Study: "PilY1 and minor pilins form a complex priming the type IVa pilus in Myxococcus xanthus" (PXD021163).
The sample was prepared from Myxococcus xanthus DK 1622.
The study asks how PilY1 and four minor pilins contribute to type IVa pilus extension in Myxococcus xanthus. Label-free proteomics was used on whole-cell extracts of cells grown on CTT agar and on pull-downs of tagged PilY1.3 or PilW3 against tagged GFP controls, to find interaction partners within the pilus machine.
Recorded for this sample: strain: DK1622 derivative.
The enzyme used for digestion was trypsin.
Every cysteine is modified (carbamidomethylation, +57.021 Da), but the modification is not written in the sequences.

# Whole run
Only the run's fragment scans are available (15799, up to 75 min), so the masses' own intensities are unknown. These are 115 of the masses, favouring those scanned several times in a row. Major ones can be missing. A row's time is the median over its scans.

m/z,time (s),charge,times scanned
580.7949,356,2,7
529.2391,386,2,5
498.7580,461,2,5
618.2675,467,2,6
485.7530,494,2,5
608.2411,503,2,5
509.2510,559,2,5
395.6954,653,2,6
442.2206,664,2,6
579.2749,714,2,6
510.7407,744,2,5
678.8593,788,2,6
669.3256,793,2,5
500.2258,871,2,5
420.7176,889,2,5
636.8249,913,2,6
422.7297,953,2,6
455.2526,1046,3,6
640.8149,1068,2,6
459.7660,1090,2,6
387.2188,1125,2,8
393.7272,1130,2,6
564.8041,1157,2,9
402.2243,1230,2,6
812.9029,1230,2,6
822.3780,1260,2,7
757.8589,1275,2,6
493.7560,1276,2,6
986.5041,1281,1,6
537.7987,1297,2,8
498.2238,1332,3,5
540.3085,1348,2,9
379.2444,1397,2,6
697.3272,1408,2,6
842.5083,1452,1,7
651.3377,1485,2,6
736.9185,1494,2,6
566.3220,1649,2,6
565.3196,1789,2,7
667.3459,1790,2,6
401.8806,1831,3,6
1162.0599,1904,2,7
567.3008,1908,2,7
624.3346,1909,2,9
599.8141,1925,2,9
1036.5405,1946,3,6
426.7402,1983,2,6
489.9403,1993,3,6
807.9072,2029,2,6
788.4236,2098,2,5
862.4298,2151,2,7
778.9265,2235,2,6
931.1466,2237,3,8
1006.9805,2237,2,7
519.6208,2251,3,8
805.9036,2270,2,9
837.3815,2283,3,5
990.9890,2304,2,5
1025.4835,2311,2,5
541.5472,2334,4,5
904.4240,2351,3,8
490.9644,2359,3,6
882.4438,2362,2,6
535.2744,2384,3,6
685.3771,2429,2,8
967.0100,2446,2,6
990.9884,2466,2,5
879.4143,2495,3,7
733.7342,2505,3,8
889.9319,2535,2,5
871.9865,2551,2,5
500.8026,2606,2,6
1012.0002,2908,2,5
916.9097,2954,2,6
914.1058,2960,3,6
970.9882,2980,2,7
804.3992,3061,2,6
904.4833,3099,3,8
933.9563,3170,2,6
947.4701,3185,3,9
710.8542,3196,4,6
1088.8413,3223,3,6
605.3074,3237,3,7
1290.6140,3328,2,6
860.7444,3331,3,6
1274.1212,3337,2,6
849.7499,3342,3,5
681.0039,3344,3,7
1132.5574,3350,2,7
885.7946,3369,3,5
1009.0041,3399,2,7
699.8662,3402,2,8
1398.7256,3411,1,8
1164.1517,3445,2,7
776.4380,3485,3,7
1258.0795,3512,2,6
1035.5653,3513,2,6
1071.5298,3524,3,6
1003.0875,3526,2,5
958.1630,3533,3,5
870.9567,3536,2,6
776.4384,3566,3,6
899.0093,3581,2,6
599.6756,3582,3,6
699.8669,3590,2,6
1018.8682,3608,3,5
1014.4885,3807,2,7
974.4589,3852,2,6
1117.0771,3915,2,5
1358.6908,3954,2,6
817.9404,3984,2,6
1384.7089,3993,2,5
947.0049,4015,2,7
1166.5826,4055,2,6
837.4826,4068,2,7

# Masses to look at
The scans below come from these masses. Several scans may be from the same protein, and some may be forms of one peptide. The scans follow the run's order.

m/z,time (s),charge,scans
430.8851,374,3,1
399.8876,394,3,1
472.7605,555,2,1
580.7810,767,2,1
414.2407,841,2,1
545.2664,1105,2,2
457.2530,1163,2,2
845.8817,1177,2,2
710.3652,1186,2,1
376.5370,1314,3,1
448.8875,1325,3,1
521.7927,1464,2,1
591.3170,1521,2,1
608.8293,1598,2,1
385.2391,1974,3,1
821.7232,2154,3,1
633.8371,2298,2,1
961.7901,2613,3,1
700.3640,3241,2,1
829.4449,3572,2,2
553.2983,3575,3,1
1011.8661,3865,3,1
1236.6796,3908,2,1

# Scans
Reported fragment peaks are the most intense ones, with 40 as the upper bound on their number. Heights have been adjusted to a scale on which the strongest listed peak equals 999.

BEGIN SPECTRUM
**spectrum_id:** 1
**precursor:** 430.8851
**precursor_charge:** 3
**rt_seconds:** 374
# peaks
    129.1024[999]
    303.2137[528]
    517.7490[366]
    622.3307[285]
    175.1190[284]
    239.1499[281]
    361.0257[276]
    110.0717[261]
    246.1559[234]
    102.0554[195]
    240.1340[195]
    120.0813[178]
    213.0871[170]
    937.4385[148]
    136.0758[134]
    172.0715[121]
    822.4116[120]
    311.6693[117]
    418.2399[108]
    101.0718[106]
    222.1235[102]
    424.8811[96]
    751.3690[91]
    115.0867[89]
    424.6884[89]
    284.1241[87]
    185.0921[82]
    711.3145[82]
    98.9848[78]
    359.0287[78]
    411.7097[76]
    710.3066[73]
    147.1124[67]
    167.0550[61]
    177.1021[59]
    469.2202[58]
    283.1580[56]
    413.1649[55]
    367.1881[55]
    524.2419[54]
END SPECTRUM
Matches:
- QKPDAEGFDKR, almost certain
Annotated peaks:
  303.2137 y2
  517.7490 y9^2
  622.3307 y5
  175.1190 y1
  239.1499 b2-18
  102.0554 imm. E
  240.1340 b2-17
  120.0813 imm. F
  213.0871 internal PD
  937.4385 y8
  822.4116 y7
  311.6693 y5^2
  418.2399 y3
  101.0718 a1
  424.8811 prec-18^3
  751.3690 y6
  284.1241 internal PDA
  185.0921 internal PD-28
  411.7097 y7^2
  469.2202 y8^2
  283.1580 y4^2
  413.1649 internal PDAE
  367.1881 y6-18^2

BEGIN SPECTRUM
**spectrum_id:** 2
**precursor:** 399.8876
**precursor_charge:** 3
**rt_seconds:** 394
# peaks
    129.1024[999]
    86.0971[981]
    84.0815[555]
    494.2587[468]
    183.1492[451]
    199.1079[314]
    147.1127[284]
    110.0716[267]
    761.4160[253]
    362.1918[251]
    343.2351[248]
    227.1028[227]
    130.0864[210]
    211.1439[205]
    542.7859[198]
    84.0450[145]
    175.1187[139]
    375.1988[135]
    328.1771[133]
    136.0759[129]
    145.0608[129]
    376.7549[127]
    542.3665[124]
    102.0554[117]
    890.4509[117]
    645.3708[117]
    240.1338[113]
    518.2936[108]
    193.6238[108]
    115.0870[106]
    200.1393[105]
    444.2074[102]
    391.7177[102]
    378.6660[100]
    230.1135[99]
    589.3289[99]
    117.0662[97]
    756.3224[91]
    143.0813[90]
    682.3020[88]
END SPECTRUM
Matches:
- LPPEATADQKK, almost certain
Annotated peaks:
  129.1024 y1-18
  86.0971 imm. L/I
  84.0815 imm. K-17
  494.2587 y9^2
  183.1492 a2
  147.1127 y1
  761.4160 y7
  362.1918 y10^3
  130.0864 y1-17
  211.1439 b2
  542.7859 y10^2
  84.0450 imm. E-18
  102.0554 imm. E
  890.4509 y8
  518.2936 y4
  193.6238 y3-17^2
  589.3289 y5

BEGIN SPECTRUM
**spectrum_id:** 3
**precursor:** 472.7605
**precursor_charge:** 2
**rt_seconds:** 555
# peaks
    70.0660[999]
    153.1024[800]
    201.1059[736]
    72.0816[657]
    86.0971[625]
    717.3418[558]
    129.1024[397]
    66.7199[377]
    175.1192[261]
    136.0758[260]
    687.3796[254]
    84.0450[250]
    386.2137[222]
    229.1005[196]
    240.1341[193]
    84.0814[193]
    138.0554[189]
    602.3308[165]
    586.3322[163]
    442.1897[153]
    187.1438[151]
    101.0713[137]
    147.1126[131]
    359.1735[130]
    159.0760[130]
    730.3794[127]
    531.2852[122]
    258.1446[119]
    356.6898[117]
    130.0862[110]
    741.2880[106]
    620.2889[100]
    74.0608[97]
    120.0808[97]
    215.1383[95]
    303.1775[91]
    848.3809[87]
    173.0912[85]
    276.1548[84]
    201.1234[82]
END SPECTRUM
Matches:
- GTVTTVPNR, almost certain
Annotated peaks:
  70.0660 imm. P
  72.0816 imm. V
  175.1192 y1
  687.3796 y6
  386.2137 y3
  240.1341 b3-18
  586.3322 y5
  159.0760 b2
  258.1446 b3
  74.0608 imm. T

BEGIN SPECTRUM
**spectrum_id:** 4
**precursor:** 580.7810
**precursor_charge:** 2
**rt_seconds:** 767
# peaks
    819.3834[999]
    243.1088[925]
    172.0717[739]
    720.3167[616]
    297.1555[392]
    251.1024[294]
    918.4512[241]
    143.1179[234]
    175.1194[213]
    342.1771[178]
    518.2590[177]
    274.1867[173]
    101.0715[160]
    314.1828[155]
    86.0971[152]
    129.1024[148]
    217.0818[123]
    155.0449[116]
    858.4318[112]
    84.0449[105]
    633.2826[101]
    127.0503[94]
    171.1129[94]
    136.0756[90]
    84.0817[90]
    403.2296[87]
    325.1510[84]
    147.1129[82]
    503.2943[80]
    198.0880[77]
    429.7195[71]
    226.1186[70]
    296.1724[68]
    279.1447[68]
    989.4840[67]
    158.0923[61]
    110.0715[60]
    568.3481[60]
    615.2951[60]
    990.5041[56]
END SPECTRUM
Matches:
- GNAVVSDDEVR, almost certain
Annotated peaks:
  819.3834 y7
  243.1088 b3
  172.0717 b2
  720.3167 y6
  918.4512 y8
  143.1179 internal AV-28
  175.1194 y1
  342.1771 b4
  518.2590 y4
  274.1867 y2
  314.1828 a4
  155.0449 b2-17
  84.0449 imm. E-18
  633.2826 y5
  171.1129 internal AV
  403.2296 y3
  325.1510 b4-17
  989.4840 y9
  158.0923 y1-17

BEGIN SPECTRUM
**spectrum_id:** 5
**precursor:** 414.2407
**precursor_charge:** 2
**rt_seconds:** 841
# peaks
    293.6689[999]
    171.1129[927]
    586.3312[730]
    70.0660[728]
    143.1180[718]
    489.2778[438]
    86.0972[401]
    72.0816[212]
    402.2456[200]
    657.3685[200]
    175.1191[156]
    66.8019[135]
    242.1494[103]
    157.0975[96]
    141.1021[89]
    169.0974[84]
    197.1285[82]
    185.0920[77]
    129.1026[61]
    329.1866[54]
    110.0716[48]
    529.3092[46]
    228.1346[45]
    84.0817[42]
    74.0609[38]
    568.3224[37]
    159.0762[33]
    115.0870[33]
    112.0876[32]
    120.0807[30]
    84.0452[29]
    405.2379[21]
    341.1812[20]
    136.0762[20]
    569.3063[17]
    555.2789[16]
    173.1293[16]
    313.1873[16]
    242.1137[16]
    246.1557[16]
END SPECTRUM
Matches:
- GLAPSGVAR, almost certain
Annotated peaks:
  293.6689 y6^2
  171.1129 b2
  586.3312 y6
  70.0660 imm. P
  143.1180 a2
  489.2778 y5
  86.0972 imm. L/I
  72.0816 imm. V
  402.2456 y4
  657.3685 y7
  175.1191 y1
  242.1494 b3
  157.0975 internal GV
  141.1021 internal AP-28
  169.0974 internal AP
  185.0920 internal PS
  129.1026 internal GV-28
  329.1866 y7^2
  228.1346 internal GVA
  568.3224 y6-18
  112.0876 imm. R-17
  405.2379 prec-18^2
  341.1812 internal PSGV
  569.3063 y6-17
  242.1137 internal PSG
  246.1557 y2

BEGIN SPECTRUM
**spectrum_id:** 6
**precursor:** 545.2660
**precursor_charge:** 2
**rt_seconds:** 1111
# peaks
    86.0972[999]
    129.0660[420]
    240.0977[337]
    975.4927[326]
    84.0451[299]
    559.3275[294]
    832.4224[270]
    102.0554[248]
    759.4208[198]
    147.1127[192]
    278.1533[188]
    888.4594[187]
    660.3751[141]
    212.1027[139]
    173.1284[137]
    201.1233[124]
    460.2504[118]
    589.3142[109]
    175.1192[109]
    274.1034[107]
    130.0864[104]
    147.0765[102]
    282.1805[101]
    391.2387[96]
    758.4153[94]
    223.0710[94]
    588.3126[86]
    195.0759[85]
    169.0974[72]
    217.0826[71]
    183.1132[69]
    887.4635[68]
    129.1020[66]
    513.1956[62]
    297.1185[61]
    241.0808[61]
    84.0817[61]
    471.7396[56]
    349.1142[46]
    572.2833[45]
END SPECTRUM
Matches:
- EQGDTPALMK, almost certain
Annotated peaks:
  86.0972 imm. L/I
  240.0977 b2-18
  84.0451 imm. E-18
  559.3275 y5
  832.4224 y8
  102.0554 a1
  147.1127 y1
  278.1533 y2
  660.3751 y6
  274.1034 internal GDT
  130.0864 y1-17
  282.1805 internal PAL
  391.2387 y3
  169.0974 internal PA
  217.0826 internal DT
  129.1020 y1-18
  513.1956 b5-18
  297.1185 b3-18
  241.0808 b2-17
  84.0817 imm. K-17
  471.7396 y9-18^2
Probably co-isolated: ISEGLQGVER, 2+, precursor 544.29. Ions: y1 175.1192, b2 201.1233, y4 460.2504, y5 588.3126, y7 758.4153, y8 887.4635

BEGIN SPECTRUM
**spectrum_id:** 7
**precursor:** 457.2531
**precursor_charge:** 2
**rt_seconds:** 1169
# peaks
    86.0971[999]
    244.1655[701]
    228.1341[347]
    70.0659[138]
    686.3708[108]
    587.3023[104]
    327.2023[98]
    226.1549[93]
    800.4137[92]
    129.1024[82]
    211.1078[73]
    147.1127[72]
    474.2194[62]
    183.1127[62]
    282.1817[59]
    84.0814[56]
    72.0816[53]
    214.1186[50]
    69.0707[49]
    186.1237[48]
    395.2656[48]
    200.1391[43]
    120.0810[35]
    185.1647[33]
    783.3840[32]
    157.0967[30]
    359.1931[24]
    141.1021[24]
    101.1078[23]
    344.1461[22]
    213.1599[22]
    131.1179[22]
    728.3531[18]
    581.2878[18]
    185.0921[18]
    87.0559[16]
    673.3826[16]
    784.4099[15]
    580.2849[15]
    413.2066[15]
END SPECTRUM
Matches:
- INVIDDPK, almost certain
Annotated peaks:
  86.0971 imm. L/I
  244.1655 y2
  228.1341 b2
  70.0659 imm. P
  686.3708 y6
  587.3023 y5
  327.2023 b3
  226.1549 y2-18
  800.4137 y7
  129.1024 y1-18
  211.1078 b2-17
  147.1127 y1
  474.2194 y4
  84.0814 imm. K-17
  72.0816 imm. V
  214.1186 internal NV
  186.1237 internal NV-28
  200.1391 a2
  185.1647 internal VI-28
  783.3840 y7-17
  359.1931 y3
  101.1078 imm. K
  344.1461 internal IDD
  213.1599 internal VI
  87.0559 imm. N

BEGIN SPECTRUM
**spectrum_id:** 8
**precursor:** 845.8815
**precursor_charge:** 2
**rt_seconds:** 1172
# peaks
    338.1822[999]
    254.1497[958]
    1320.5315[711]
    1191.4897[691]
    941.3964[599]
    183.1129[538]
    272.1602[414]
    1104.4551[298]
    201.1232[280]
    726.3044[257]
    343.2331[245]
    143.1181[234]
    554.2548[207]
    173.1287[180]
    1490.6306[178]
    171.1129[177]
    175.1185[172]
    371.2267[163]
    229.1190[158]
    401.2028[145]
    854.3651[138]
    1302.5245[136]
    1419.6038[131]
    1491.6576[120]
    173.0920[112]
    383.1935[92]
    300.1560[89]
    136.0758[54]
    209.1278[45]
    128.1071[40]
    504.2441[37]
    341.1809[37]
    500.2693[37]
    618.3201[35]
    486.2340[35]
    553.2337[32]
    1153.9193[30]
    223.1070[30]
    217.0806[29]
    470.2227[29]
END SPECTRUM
Matches:
- VTAVESYSQGDTDYR, almost certain
Annotated peaks:
  338.1822 y2
  254.1497 b3-18
  1320.5315 y11
  1191.4897 y10
  941.3964 y8
  183.1129 b2-18
  272.1602 b3
  1104.4551 y9
  201.1232 b2
  726.3044 y6
  343.2331 a4
  143.1181 internal AV-28
  554.2548 y4
  173.1287 a2
  1490.6306 y13
  171.1129 internal AV
  175.1185 y1
  371.2267 b4
  229.1190 internal VE
  401.2028 internal TAVE
  854.3651 y7
  1302.5245 y11-18
  1419.6038 y12
  173.0920 internal TA
  300.1560 internal AVE
  136.0758 imm. Y
  500.2693 b5
  217.0806 internal ES

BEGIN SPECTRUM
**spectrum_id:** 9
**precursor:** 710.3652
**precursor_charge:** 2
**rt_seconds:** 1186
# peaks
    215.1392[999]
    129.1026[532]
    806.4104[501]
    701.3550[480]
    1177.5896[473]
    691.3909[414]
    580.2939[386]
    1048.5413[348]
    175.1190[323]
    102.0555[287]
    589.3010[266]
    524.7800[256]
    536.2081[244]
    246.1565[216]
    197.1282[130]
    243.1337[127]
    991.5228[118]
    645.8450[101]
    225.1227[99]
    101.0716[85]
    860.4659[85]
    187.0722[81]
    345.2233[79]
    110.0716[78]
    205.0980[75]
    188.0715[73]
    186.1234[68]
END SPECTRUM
Matches:
- EIEGGKDFAQVAR, almost certain
Annotated peaks:
  215.1392 a2
  806.4104 y7
  701.3550 prec-18^2
  1177.5896 y11
  691.3909 y6
  580.2939 y11-18^2
  1048.5413 y10
  175.1190 y1
  102.0555 a1
  589.3010 y11^2
  524.7800 y10^2
  246.1565 y2
  243.1337 b2
  991.5228 y9
  645.8450 y12^2
  225.1227 b2-18
  101.0716 imm. Q
  187.0722 internal EG
  345.2233 y3
  186.1234 internal GK

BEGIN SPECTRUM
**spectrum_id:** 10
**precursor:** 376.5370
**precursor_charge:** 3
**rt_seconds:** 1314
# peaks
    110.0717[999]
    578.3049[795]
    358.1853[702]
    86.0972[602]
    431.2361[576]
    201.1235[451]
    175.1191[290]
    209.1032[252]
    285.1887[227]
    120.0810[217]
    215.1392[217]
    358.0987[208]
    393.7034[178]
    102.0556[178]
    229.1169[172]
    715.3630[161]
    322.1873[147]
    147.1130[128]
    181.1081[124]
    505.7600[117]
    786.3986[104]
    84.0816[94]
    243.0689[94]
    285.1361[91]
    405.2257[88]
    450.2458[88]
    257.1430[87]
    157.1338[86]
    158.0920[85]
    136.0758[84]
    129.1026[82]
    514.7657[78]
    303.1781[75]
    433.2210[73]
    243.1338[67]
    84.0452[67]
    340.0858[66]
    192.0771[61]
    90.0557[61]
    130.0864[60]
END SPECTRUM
Matches:
- VELAHFGAGAR, almost certain
Annotated peaks:
  110.0717 imm. H
  578.3049 y6
  358.1853 y7^2
  86.0972 imm. L/I
  431.2361 y5
  201.1235 a2
  175.1191 y1
  209.1032 internal AH
  120.0810 imm. F
  215.1392 internal EL-28
  393.7034 y8^2
  102.0556 imm. E
  229.1169 b2
  715.3630 y7
  322.1873 internal LAH
  181.1081 internal AH-28
  505.7600 y10-18^2
  786.3986 y8
  285.1361 internal HF
  450.2458 y9^2
  158.0920 y1-17
  514.7657 y10^2
  303.1781 y3
  243.1338 internal EL
  84.0452 imm. E-18

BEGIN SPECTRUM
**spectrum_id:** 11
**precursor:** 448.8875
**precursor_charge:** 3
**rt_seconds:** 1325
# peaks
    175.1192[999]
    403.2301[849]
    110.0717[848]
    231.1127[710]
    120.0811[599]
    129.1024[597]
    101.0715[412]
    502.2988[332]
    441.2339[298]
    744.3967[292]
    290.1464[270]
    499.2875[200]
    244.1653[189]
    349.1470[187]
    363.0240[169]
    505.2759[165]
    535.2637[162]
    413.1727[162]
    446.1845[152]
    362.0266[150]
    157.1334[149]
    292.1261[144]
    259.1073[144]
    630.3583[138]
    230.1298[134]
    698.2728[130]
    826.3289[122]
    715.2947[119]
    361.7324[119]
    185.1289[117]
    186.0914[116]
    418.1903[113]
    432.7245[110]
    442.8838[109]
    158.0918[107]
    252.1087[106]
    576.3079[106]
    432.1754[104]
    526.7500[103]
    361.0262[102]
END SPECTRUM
Matches:
- QFGMHNQVLDR, almost certain
Annotated peaks:
  175.1192 y1
  403.2301 y3
  110.0717 imm. H
  120.0811 imm. F
  101.0715 a1
  502.2988 y4
  441.2339 y7^2
  744.3967 y6
  290.1464 y2
  349.1470 b6-18^2
  535.2637 y9^2
  413.1727 b7-18^2
  446.1845 b4-18
  292.1261 b5-18^2
  259.1073 b2-17
  630.3583 y5
  698.2728 b6-17
  826.3289 b7-17
  715.2947 b6
  432.7245 y7-17^2
  442.8838 prec-18^3
  158.0918 y1-17
  252.1087 internal HN
  526.7500 y9-17^2

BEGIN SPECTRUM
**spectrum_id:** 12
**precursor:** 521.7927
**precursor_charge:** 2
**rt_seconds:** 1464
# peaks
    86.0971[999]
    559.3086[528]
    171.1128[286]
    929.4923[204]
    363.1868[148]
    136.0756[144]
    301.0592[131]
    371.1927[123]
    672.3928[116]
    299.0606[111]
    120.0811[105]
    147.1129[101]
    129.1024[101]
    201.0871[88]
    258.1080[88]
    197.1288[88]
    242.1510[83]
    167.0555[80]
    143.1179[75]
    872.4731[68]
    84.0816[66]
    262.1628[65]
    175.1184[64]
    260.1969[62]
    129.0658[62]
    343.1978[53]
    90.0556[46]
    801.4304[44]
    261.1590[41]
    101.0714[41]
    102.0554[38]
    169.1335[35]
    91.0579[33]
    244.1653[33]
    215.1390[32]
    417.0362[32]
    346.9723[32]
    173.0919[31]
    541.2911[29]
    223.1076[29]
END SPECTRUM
Matches:
- LGAEIPVSEK, almost certain
Annotated peaks:
  86.0971 imm. L/I
  559.3086 y5
  171.1128 b2
  929.4923 y9
  363.1868 y3
  371.1927 b4
  672.3928 y6
  147.1129 y1
  129.1024 y1-18
  201.0871 internal AE
  258.1080 internal GAE
  197.1288 internal PV
  242.1510 b3
  143.1179 a2
  872.4731 y8
  84.0816 imm. K-17
  129.0658 internal GA
  343.1978 a4
  801.4304 y7
  101.0714 internal GA-28
  102.0554 imm. E
  169.1335 internal PV-28
  173.0919 internal AE-28

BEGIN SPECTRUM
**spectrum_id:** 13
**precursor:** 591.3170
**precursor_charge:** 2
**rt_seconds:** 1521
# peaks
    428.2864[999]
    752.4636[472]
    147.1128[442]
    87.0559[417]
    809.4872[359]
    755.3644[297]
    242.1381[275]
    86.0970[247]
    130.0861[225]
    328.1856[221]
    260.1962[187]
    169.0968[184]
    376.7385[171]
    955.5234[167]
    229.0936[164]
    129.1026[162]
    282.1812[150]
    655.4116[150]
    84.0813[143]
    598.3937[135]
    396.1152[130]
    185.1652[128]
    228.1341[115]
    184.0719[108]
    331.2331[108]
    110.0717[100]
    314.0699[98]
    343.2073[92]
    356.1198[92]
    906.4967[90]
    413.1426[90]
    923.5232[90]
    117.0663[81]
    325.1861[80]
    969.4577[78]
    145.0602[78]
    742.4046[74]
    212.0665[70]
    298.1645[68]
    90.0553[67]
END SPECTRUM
Matches:
- GSNNGPGGLPAIK, almost certain
Annotated peaks:
  428.2864 y4
  752.4636 y8
  147.1128 y1
  87.0559 imm. N
  809.4872 y9
  86.0970 imm. L/I
  130.0861 y1-17
  260.1962 y2
  169.0968 internal PA
  376.7385 y8^2
  229.0936 internal NN
  129.1026 y1-18
  282.1812 internal LPA
  655.4116 y7
  84.0813 imm. K-17
  598.3937 y6
  228.1341 internal GGL
  331.2331 y3
  356.1198 b4-17
  906.4967 y10-17
  413.1426 b5-17
  923.5232 y10
  117.0663 a2
  325.1861 internal PGGL
  145.0602 b2

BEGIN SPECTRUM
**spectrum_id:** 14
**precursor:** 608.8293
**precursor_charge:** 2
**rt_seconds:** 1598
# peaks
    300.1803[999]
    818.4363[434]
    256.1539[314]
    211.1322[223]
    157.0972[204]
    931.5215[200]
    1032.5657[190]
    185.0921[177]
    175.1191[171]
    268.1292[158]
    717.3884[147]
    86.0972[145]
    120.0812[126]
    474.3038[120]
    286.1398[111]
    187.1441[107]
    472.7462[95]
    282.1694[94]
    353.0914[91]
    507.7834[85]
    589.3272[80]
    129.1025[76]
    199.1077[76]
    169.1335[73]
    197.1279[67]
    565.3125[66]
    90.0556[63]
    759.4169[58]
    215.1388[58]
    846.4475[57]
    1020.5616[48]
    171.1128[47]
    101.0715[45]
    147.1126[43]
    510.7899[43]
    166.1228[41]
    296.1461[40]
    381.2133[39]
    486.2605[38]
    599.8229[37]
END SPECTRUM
Matches:
- SPTLTQDSLVR, almost certain
Annotated peaks:
  818.4363 y7
  157.0972 a2
  931.5215 y8
  1032.5657 y9
  185.0921 b2
  175.1191 y1
  268.1292 b3-18
  717.3884 y6
  86.0972 imm. L/I
  474.3038 y4
  286.1398 b3
  187.1441 internal TL-28
  507.7834 y9-18^2
  589.3272 y5
  199.1077 internal PT
  197.1279 internal TL-18
  565.3125 y10^2
  215.1388 internal TL
  171.1128 internal PT-28
  101.0715 imm. Q
  381.2133 b4-18
  599.8229 prec-18^2

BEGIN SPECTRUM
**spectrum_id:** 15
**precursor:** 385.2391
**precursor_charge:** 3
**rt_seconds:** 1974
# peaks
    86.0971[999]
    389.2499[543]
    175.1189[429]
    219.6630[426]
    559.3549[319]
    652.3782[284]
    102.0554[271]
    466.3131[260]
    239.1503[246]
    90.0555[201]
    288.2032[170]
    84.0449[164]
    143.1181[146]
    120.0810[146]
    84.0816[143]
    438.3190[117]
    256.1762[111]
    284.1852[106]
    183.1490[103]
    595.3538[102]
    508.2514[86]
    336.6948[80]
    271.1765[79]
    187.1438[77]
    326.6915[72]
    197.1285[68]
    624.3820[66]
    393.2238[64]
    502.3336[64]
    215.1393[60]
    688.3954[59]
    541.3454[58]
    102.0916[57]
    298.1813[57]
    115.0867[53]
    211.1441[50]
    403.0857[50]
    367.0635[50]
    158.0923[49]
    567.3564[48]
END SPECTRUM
Matches:
- VRPLEGLTLR, almost certain
Annotated peaks:
  86.0971 imm. L/I
  389.2499 y3
  175.1189 y1
  559.3549 y5
  652.3782 b6
  102.0554 imm. E
  466.3131 b4
  239.1503 b2-17
  288.2032 y2
  84.0449 imm. E-18
  438.3190 a4
  256.1762 b2
  183.1490 internal PL-28
  595.3538 b5
  271.1765 y2-17
  187.1438 internal LT-28
  326.6915 b6^2
  197.1285 internal LT-18
  624.3820 a6
  502.3336 y4
  215.1393 internal LT
  688.3954 y6
  541.3454 y5-18
  298.1813 b5^2
  211.1441 internal PL
  158.0923 y1-17
  567.3564 a5

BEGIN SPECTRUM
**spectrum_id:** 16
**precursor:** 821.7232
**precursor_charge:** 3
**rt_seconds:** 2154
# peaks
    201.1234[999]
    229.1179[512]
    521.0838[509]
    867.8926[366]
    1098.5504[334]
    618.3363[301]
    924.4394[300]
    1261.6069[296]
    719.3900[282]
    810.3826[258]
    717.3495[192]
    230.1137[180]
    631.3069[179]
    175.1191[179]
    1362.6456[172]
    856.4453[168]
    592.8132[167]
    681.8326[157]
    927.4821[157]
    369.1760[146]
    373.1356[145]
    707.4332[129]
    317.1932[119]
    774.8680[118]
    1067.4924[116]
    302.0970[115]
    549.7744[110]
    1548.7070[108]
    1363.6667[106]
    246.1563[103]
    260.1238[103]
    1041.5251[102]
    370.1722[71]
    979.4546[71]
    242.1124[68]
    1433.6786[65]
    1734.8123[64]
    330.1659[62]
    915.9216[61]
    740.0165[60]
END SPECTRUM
Matches:
- DITGTQLDADATYGNAHTGMLAAR, almost certain
Annotated peaks:
  201.1234 a2
  229.1179 b2
  867.8926 y17^2
  1098.5504 y11
  618.3363 y6
  924.4394 y18^2
  1261.6069 y12
  719.3900 y7
  810.3826 y16^2
  717.3495 y14^2
  230.1137 internal TQ
  631.3069 y12^2
  175.1191 y1
  1362.6456 y13
  856.4453 y8
  681.8326 y13^2
  927.4821 y9
  369.1760 b4-18
  373.1356 internal DADA
  317.1932 y3
  774.8680 y15^2
  1067.4924 y21^2
  302.0970 internal DAD
  549.7744 y11^2
  1548.7070 y15
  246.1563 y2
  260.1238 internal TGT
  1041.5251 y10
  979.4546 y19-18^2
  242.1124 internal TGT-18
  1433.6786 y14
  330.1659 b3
  915.9216 y18-17^2

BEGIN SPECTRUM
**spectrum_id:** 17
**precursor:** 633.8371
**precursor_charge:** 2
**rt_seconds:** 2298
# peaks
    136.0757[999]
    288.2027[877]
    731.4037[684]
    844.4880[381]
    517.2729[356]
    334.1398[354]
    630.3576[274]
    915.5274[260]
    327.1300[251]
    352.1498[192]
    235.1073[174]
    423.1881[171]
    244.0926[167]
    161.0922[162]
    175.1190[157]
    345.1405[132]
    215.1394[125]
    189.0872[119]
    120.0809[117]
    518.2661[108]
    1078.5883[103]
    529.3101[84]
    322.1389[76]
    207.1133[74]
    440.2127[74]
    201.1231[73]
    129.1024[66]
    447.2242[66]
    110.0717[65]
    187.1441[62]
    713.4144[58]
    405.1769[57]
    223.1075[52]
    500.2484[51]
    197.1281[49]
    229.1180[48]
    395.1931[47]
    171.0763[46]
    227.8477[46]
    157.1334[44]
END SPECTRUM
Matches:
- TSYALTIGGDIR, almost certain
Annotated peaks:
  136.0757 imm. Y
  288.2027 y2
  731.4037 y7
  844.4880 y8
  517.2729 y5
  334.1398 b3-18
  630.3576 y6
  915.5274 y9
  352.1498 b3
  235.1073 internal YA
  423.1881 b4
  161.0922 a2
  175.1190 y1
  215.1394 internal LT
  189.0872 b2
  518.2661 b5-18
  1078.5883 y10
  322.1389 internal SYA
  207.1133 internal YA-28
  201.1231 internal DI-28
  187.1441 internal LT-28
  405.1769 b4-18
  500.2484 y5-17
  197.1281 internal LT-18
  229.1180 internal DI
  395.1931 a4
  171.0763 b2-18

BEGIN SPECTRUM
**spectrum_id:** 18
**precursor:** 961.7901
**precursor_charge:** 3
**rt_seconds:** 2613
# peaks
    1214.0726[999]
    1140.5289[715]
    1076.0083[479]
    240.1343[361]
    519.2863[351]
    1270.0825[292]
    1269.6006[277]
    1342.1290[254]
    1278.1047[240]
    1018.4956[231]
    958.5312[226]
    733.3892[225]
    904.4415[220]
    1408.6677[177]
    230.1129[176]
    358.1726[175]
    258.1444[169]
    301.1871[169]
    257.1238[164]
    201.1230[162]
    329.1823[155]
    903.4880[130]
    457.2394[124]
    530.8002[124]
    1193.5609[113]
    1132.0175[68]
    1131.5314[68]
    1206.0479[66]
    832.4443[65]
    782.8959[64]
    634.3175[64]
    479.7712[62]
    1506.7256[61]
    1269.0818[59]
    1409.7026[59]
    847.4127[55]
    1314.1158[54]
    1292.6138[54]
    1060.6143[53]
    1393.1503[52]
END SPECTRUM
Matches:
- VTGAQFEDDLNERPMGGYAVVDVSASR, almost certain
Annotated peaks:
  1214.0726 y22^2
  1140.5289 y21^2
  1076.0083 b20^2
  240.1343 b3-18
  519.2863 y5
  1269.6006 y23-17^2
  1342.1290 y25^2
  1278.1047 y23^2
  1018.4956 y19^2
  733.3892 y7
  904.4415 y17^2
  1408.6677 y14
  230.1129 internal TGA
  358.1726 internal TGAQ
  258.1444 b3
  301.1871 a4
  257.1238 internal GAQ
  201.1230 b2
  329.1823 b4
  903.4880 y9
  457.2394 b5
  1132.0175 y21-17^2
  1131.5314 y21-18^2
  832.4443 y8
  782.8959 y15^2
  634.3175 y6
  1269.0818 y23-18^2
  847.4127 y16^2

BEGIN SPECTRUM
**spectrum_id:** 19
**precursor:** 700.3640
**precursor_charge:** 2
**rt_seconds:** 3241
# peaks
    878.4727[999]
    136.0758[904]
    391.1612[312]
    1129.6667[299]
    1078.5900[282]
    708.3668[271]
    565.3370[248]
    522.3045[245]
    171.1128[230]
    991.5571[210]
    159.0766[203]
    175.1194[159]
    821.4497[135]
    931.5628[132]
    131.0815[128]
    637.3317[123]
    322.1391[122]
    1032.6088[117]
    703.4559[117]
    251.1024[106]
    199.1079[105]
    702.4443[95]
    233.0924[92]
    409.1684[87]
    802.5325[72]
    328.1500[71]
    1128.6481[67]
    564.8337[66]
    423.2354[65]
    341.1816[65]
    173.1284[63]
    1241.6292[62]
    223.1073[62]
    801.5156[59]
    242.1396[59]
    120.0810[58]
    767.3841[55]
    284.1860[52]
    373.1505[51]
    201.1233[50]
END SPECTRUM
Matches:
- SAYSIGLADVFTR, almost certain
Annotated peaks:
  878.4727 y8
  136.0758 imm. Y
  391.1612 b4-18
  1078.5900 y10
  708.3668 y6
  522.3045 y4
  171.1128 internal IG
  991.5571 y9
  159.0766 b2
  175.1194 y1
  821.4497 y7
  131.0815 a2
  637.3317 y5
  322.1391 b3
  251.1024 internal YS
  233.0924 internal YS-18
  409.1684 b4
  423.2354 y3
  173.1284 internal SI-28
  223.1073 internal YS-28
  120.0810 imm. F
  201.1233 internal SI

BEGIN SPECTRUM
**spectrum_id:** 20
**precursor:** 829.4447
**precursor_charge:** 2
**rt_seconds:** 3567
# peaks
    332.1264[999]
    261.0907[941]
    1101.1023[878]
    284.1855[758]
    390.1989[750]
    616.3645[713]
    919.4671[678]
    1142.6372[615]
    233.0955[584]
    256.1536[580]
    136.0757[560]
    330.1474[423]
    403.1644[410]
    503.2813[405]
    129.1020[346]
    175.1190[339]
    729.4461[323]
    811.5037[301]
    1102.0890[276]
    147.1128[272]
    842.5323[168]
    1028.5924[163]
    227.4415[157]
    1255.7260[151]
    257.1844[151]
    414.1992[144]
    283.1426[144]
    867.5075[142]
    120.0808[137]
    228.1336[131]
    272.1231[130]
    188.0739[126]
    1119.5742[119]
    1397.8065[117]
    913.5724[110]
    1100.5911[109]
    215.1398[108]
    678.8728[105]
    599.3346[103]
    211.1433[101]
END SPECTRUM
Matches:
- MEAALNDALILINEK, almost certain
Annotated peaks:
  332.1264 b3
  261.0907 b2
  390.1989 y3
  616.3645 y5
  1142.6372 y10
  233.0955 a2
  403.1644 b4
  503.2813 y4
  129.1020 y1-18
  729.4461 y6
  147.1128 y1
  842.5323 y7
  1028.5924 y9
  1255.7260 y11
  414.1992 internal ALND
  228.1336 internal LN
  272.1231 internal EAA
  1397.8065 y13
  913.5724 y8
  599.3346 y5-17

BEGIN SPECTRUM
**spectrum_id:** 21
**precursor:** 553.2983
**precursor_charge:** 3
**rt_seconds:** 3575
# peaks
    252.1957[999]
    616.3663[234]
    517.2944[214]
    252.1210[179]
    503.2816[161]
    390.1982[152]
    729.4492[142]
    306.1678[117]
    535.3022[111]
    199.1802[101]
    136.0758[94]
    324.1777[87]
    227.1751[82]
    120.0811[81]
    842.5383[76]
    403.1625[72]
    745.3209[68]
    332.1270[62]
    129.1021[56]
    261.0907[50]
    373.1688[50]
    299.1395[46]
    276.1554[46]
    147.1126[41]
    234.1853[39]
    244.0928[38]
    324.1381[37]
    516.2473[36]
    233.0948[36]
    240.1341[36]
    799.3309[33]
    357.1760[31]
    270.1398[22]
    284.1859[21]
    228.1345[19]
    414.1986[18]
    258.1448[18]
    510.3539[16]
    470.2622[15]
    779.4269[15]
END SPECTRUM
Same neutral mass as scan 20, in a different charge state and at about the same time. Recurring here: that scan's b3, b4, y1, y3, y4, y5, y6 and y7.
Matches:
- MEAALNDALILINEK, almost certain
Annotated peaks:
  616.3663 y5
  503.2816 y4
  390.1982 y3
  729.4492 y6
  842.5383 y7
  403.1625 b4
  745.3209 b7
  332.1270 b3
  129.1021 y1-18
  261.0907 b2
  373.1688 y3-17
  276.1554 y2
  147.1126 y1
  516.2473 b5
  233.0948 a2
  799.3309 b8-17
  357.1760 internal INE
  414.1986 internal ALND
  258.1448 y2-18
  470.2622 internal LINE

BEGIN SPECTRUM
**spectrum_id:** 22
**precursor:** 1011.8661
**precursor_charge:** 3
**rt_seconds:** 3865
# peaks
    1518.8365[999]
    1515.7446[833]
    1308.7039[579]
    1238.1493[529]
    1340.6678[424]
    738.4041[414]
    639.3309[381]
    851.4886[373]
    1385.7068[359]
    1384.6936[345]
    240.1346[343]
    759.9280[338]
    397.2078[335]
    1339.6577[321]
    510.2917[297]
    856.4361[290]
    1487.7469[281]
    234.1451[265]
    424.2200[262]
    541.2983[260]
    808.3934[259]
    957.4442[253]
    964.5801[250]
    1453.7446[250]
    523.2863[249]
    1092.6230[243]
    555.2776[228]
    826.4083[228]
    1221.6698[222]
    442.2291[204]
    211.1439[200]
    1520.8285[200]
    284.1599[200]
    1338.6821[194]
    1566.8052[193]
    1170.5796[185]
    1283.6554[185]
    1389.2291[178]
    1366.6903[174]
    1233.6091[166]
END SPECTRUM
Matches:
- GTVTTVPNREDLTMPISEQLIVELYSK, almost certain
Annotated peaks:
  1518.8365 y13
  1515.7446 b14
  1308.7039 y11
  1238.1493 y21^2
  738.4041 y6
  639.3309 y5
  851.4886 y7
  1385.7068 b13 isotope
  1384.6936 b13
  240.1346 b3-18
  759.9280 y13^2
  397.2078 y3
  510.2917 y4
  1487.7469 a14
  234.1451 y2
  541.2983 b6-18
  964.5801 y8
  1092.6230 y9
  555.2776 internal PISEQ
  1221.6698 y10
  442.2291 b5-18
  211.1439 internal PI
  1170.5796 b11
  1283.6554 b12
  1366.6903 b13-18

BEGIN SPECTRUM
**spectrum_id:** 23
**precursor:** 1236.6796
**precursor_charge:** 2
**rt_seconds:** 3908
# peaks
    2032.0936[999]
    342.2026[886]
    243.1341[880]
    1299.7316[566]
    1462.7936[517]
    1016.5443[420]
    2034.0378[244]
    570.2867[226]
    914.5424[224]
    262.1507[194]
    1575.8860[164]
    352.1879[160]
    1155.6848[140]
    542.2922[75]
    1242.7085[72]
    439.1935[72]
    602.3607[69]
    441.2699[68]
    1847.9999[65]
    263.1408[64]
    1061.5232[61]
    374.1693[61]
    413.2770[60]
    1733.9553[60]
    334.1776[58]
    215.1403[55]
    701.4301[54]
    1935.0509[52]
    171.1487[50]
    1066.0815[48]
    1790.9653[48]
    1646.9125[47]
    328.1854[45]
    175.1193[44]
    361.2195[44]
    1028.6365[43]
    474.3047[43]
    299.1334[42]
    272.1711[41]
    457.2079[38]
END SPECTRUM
Matches:
- IEVVPSGGSALYGSGALGGVVQLVSR, almost certain
Annotated peaks:
  2032.0936 y22
  342.2026 b3
  243.1341 b2
  1299.7316 y14
  1462.7936 y15
  1016.5443 y22^2
  914.5424 y9
  262.1507 y2
  1575.8860 y16
  1155.6848 y12
  1242.7085 y13
  602.3607 y5
  441.2699 b4
  1847.9999 y20
  413.2770 a4
  1733.9553 y18
  334.1776 internal LYG
  215.1403 a2
  701.4301 y6
  1935.0509 y21
  1066.0815 y23^2
  1790.9653 y19
  1646.9125 y17
  328.1854 internal EVV
  175.1193 y1
  361.2195 y3
  474.3047 y4
  299.1334 internal PSGG
  457.2079 internal PSGGSA

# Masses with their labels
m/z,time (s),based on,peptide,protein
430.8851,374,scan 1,QKPDAEGFDKR,Periplasmic chaperone PpiD (Q1D910)
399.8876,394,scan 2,LPPEATADQKK,Periplasmic chaperone PpiD (Q1D910)
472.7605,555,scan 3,GTVTTVPNR,rpsD1
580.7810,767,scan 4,GNAVVSDDEVR,Periplasmic chaperone PpiD (Q1D910)
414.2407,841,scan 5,GLAPSGVAR,TonB dependent receptor (Q1CXP0)
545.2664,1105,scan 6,EQGDTPALMK,"Peptidase, M48 (Ste24 endopeptidase) family (Q1CZV3)"
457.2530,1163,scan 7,INVIDDPK,"Peptidase, M48 (Ste24 endopeptidase) family (Q1CZV3)"
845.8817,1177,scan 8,VTAVESYSQGDTDYR,"Branched chain amino acid ABC transporter, periplasmic amino acid-binding protein (Q1CXU1)"
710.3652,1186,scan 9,EIEGGKDFAQVAR,Periplasmic chaperone PpiD (Q1D910)
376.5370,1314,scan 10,VELAHFGAGAR,TonB dependent receptor (Q1CXP0)
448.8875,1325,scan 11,QFGMHNQVLDR,Periplasmic chaperone PpiD (Q1D910)
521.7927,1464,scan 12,LGAEIPVSEK,Uncharacterized protein (Q1DCL3)
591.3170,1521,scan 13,GSNNGPGGLPAIK,"Peptidase, M48 (Ste24 endopeptidase) family (Q1CZV3)"
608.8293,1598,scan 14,SPTLTQDSLVR,TonB dependent receptor (Q1CXP0)
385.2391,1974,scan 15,VRPLEGLTLR,TonB dependent receptor (Q1CXP0)
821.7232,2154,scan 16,DITGTQLDADATYGNAHTGMLAAR,TonB dependent receptor (Q1CXP0)
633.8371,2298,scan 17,TSYALTIGGDIR,Uncharacterized protein (Q1DCL3)
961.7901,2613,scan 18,VTGAQFEDDLNERPMGGYAVVDVSASR,TonB dependent receptor (Q1CXP0)
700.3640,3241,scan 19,SAYSIGLADVFTR,"Branched chain amino acid ABC transporter, periplasmic amino acid-binding protein (Q1CXU1)"
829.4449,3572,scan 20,MEAALNDALILINEK,groEL2
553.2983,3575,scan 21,MEAALNDALILINEK,groEL2
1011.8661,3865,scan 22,GTVTTVPNREDLTMPISEQLIVELYSK,rpsD1
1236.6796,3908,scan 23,IEVVPSGGSALYGSGALGGVVQLVSR,TonB dependent receptor (Q1CXP0)

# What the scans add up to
- Scans 1, 2, 4, 9 and 11: 5 peptides of Periplasmic chaperone PpiD (MXAN_2644, Q1D910). These scans cover residues 86-96, 174-184, 255-265, 277-289 and 470-480 of its 524 residues.
- Scans 3 and 22: 2 peptides of Small ribosomal subunit protein uS4A (rpsD1, Q1D749). These scans cover residues 182-208 of its 208 residues.
- Scans 5, 10, 14, 15, 16, 18 and 23: 7 peptides of TonB dependent receptor (MXAN_6716, Q1CXP0). These scans cover residues 135-145, 172-180, 211-260, 340-350, 517-526 and 689-715 of its 761 residues.
- Scans 6, 7 and 13: 3 peptides of Peptidase, M48 (Ste24 endopeptidase) family (MXAN_5933, Q1CZV3). These scans cover residues 93-100, 221-230 and 256-268 of its 274 residues.
- Scans 8 and 19: 2 peptides of Branched chain amino acid ABC transporter, periplasmic amino acid-binding protein (MXAN_6665, Q1CXU1). These scans cover residues 199-211 and 220-234 of its 401 residues.
- Scans 12 and 17: 2 peptides of Uncharacterized protein (MXAN_1353, Q1DCL3). These scans cover residues 403-424 of its 444 residues.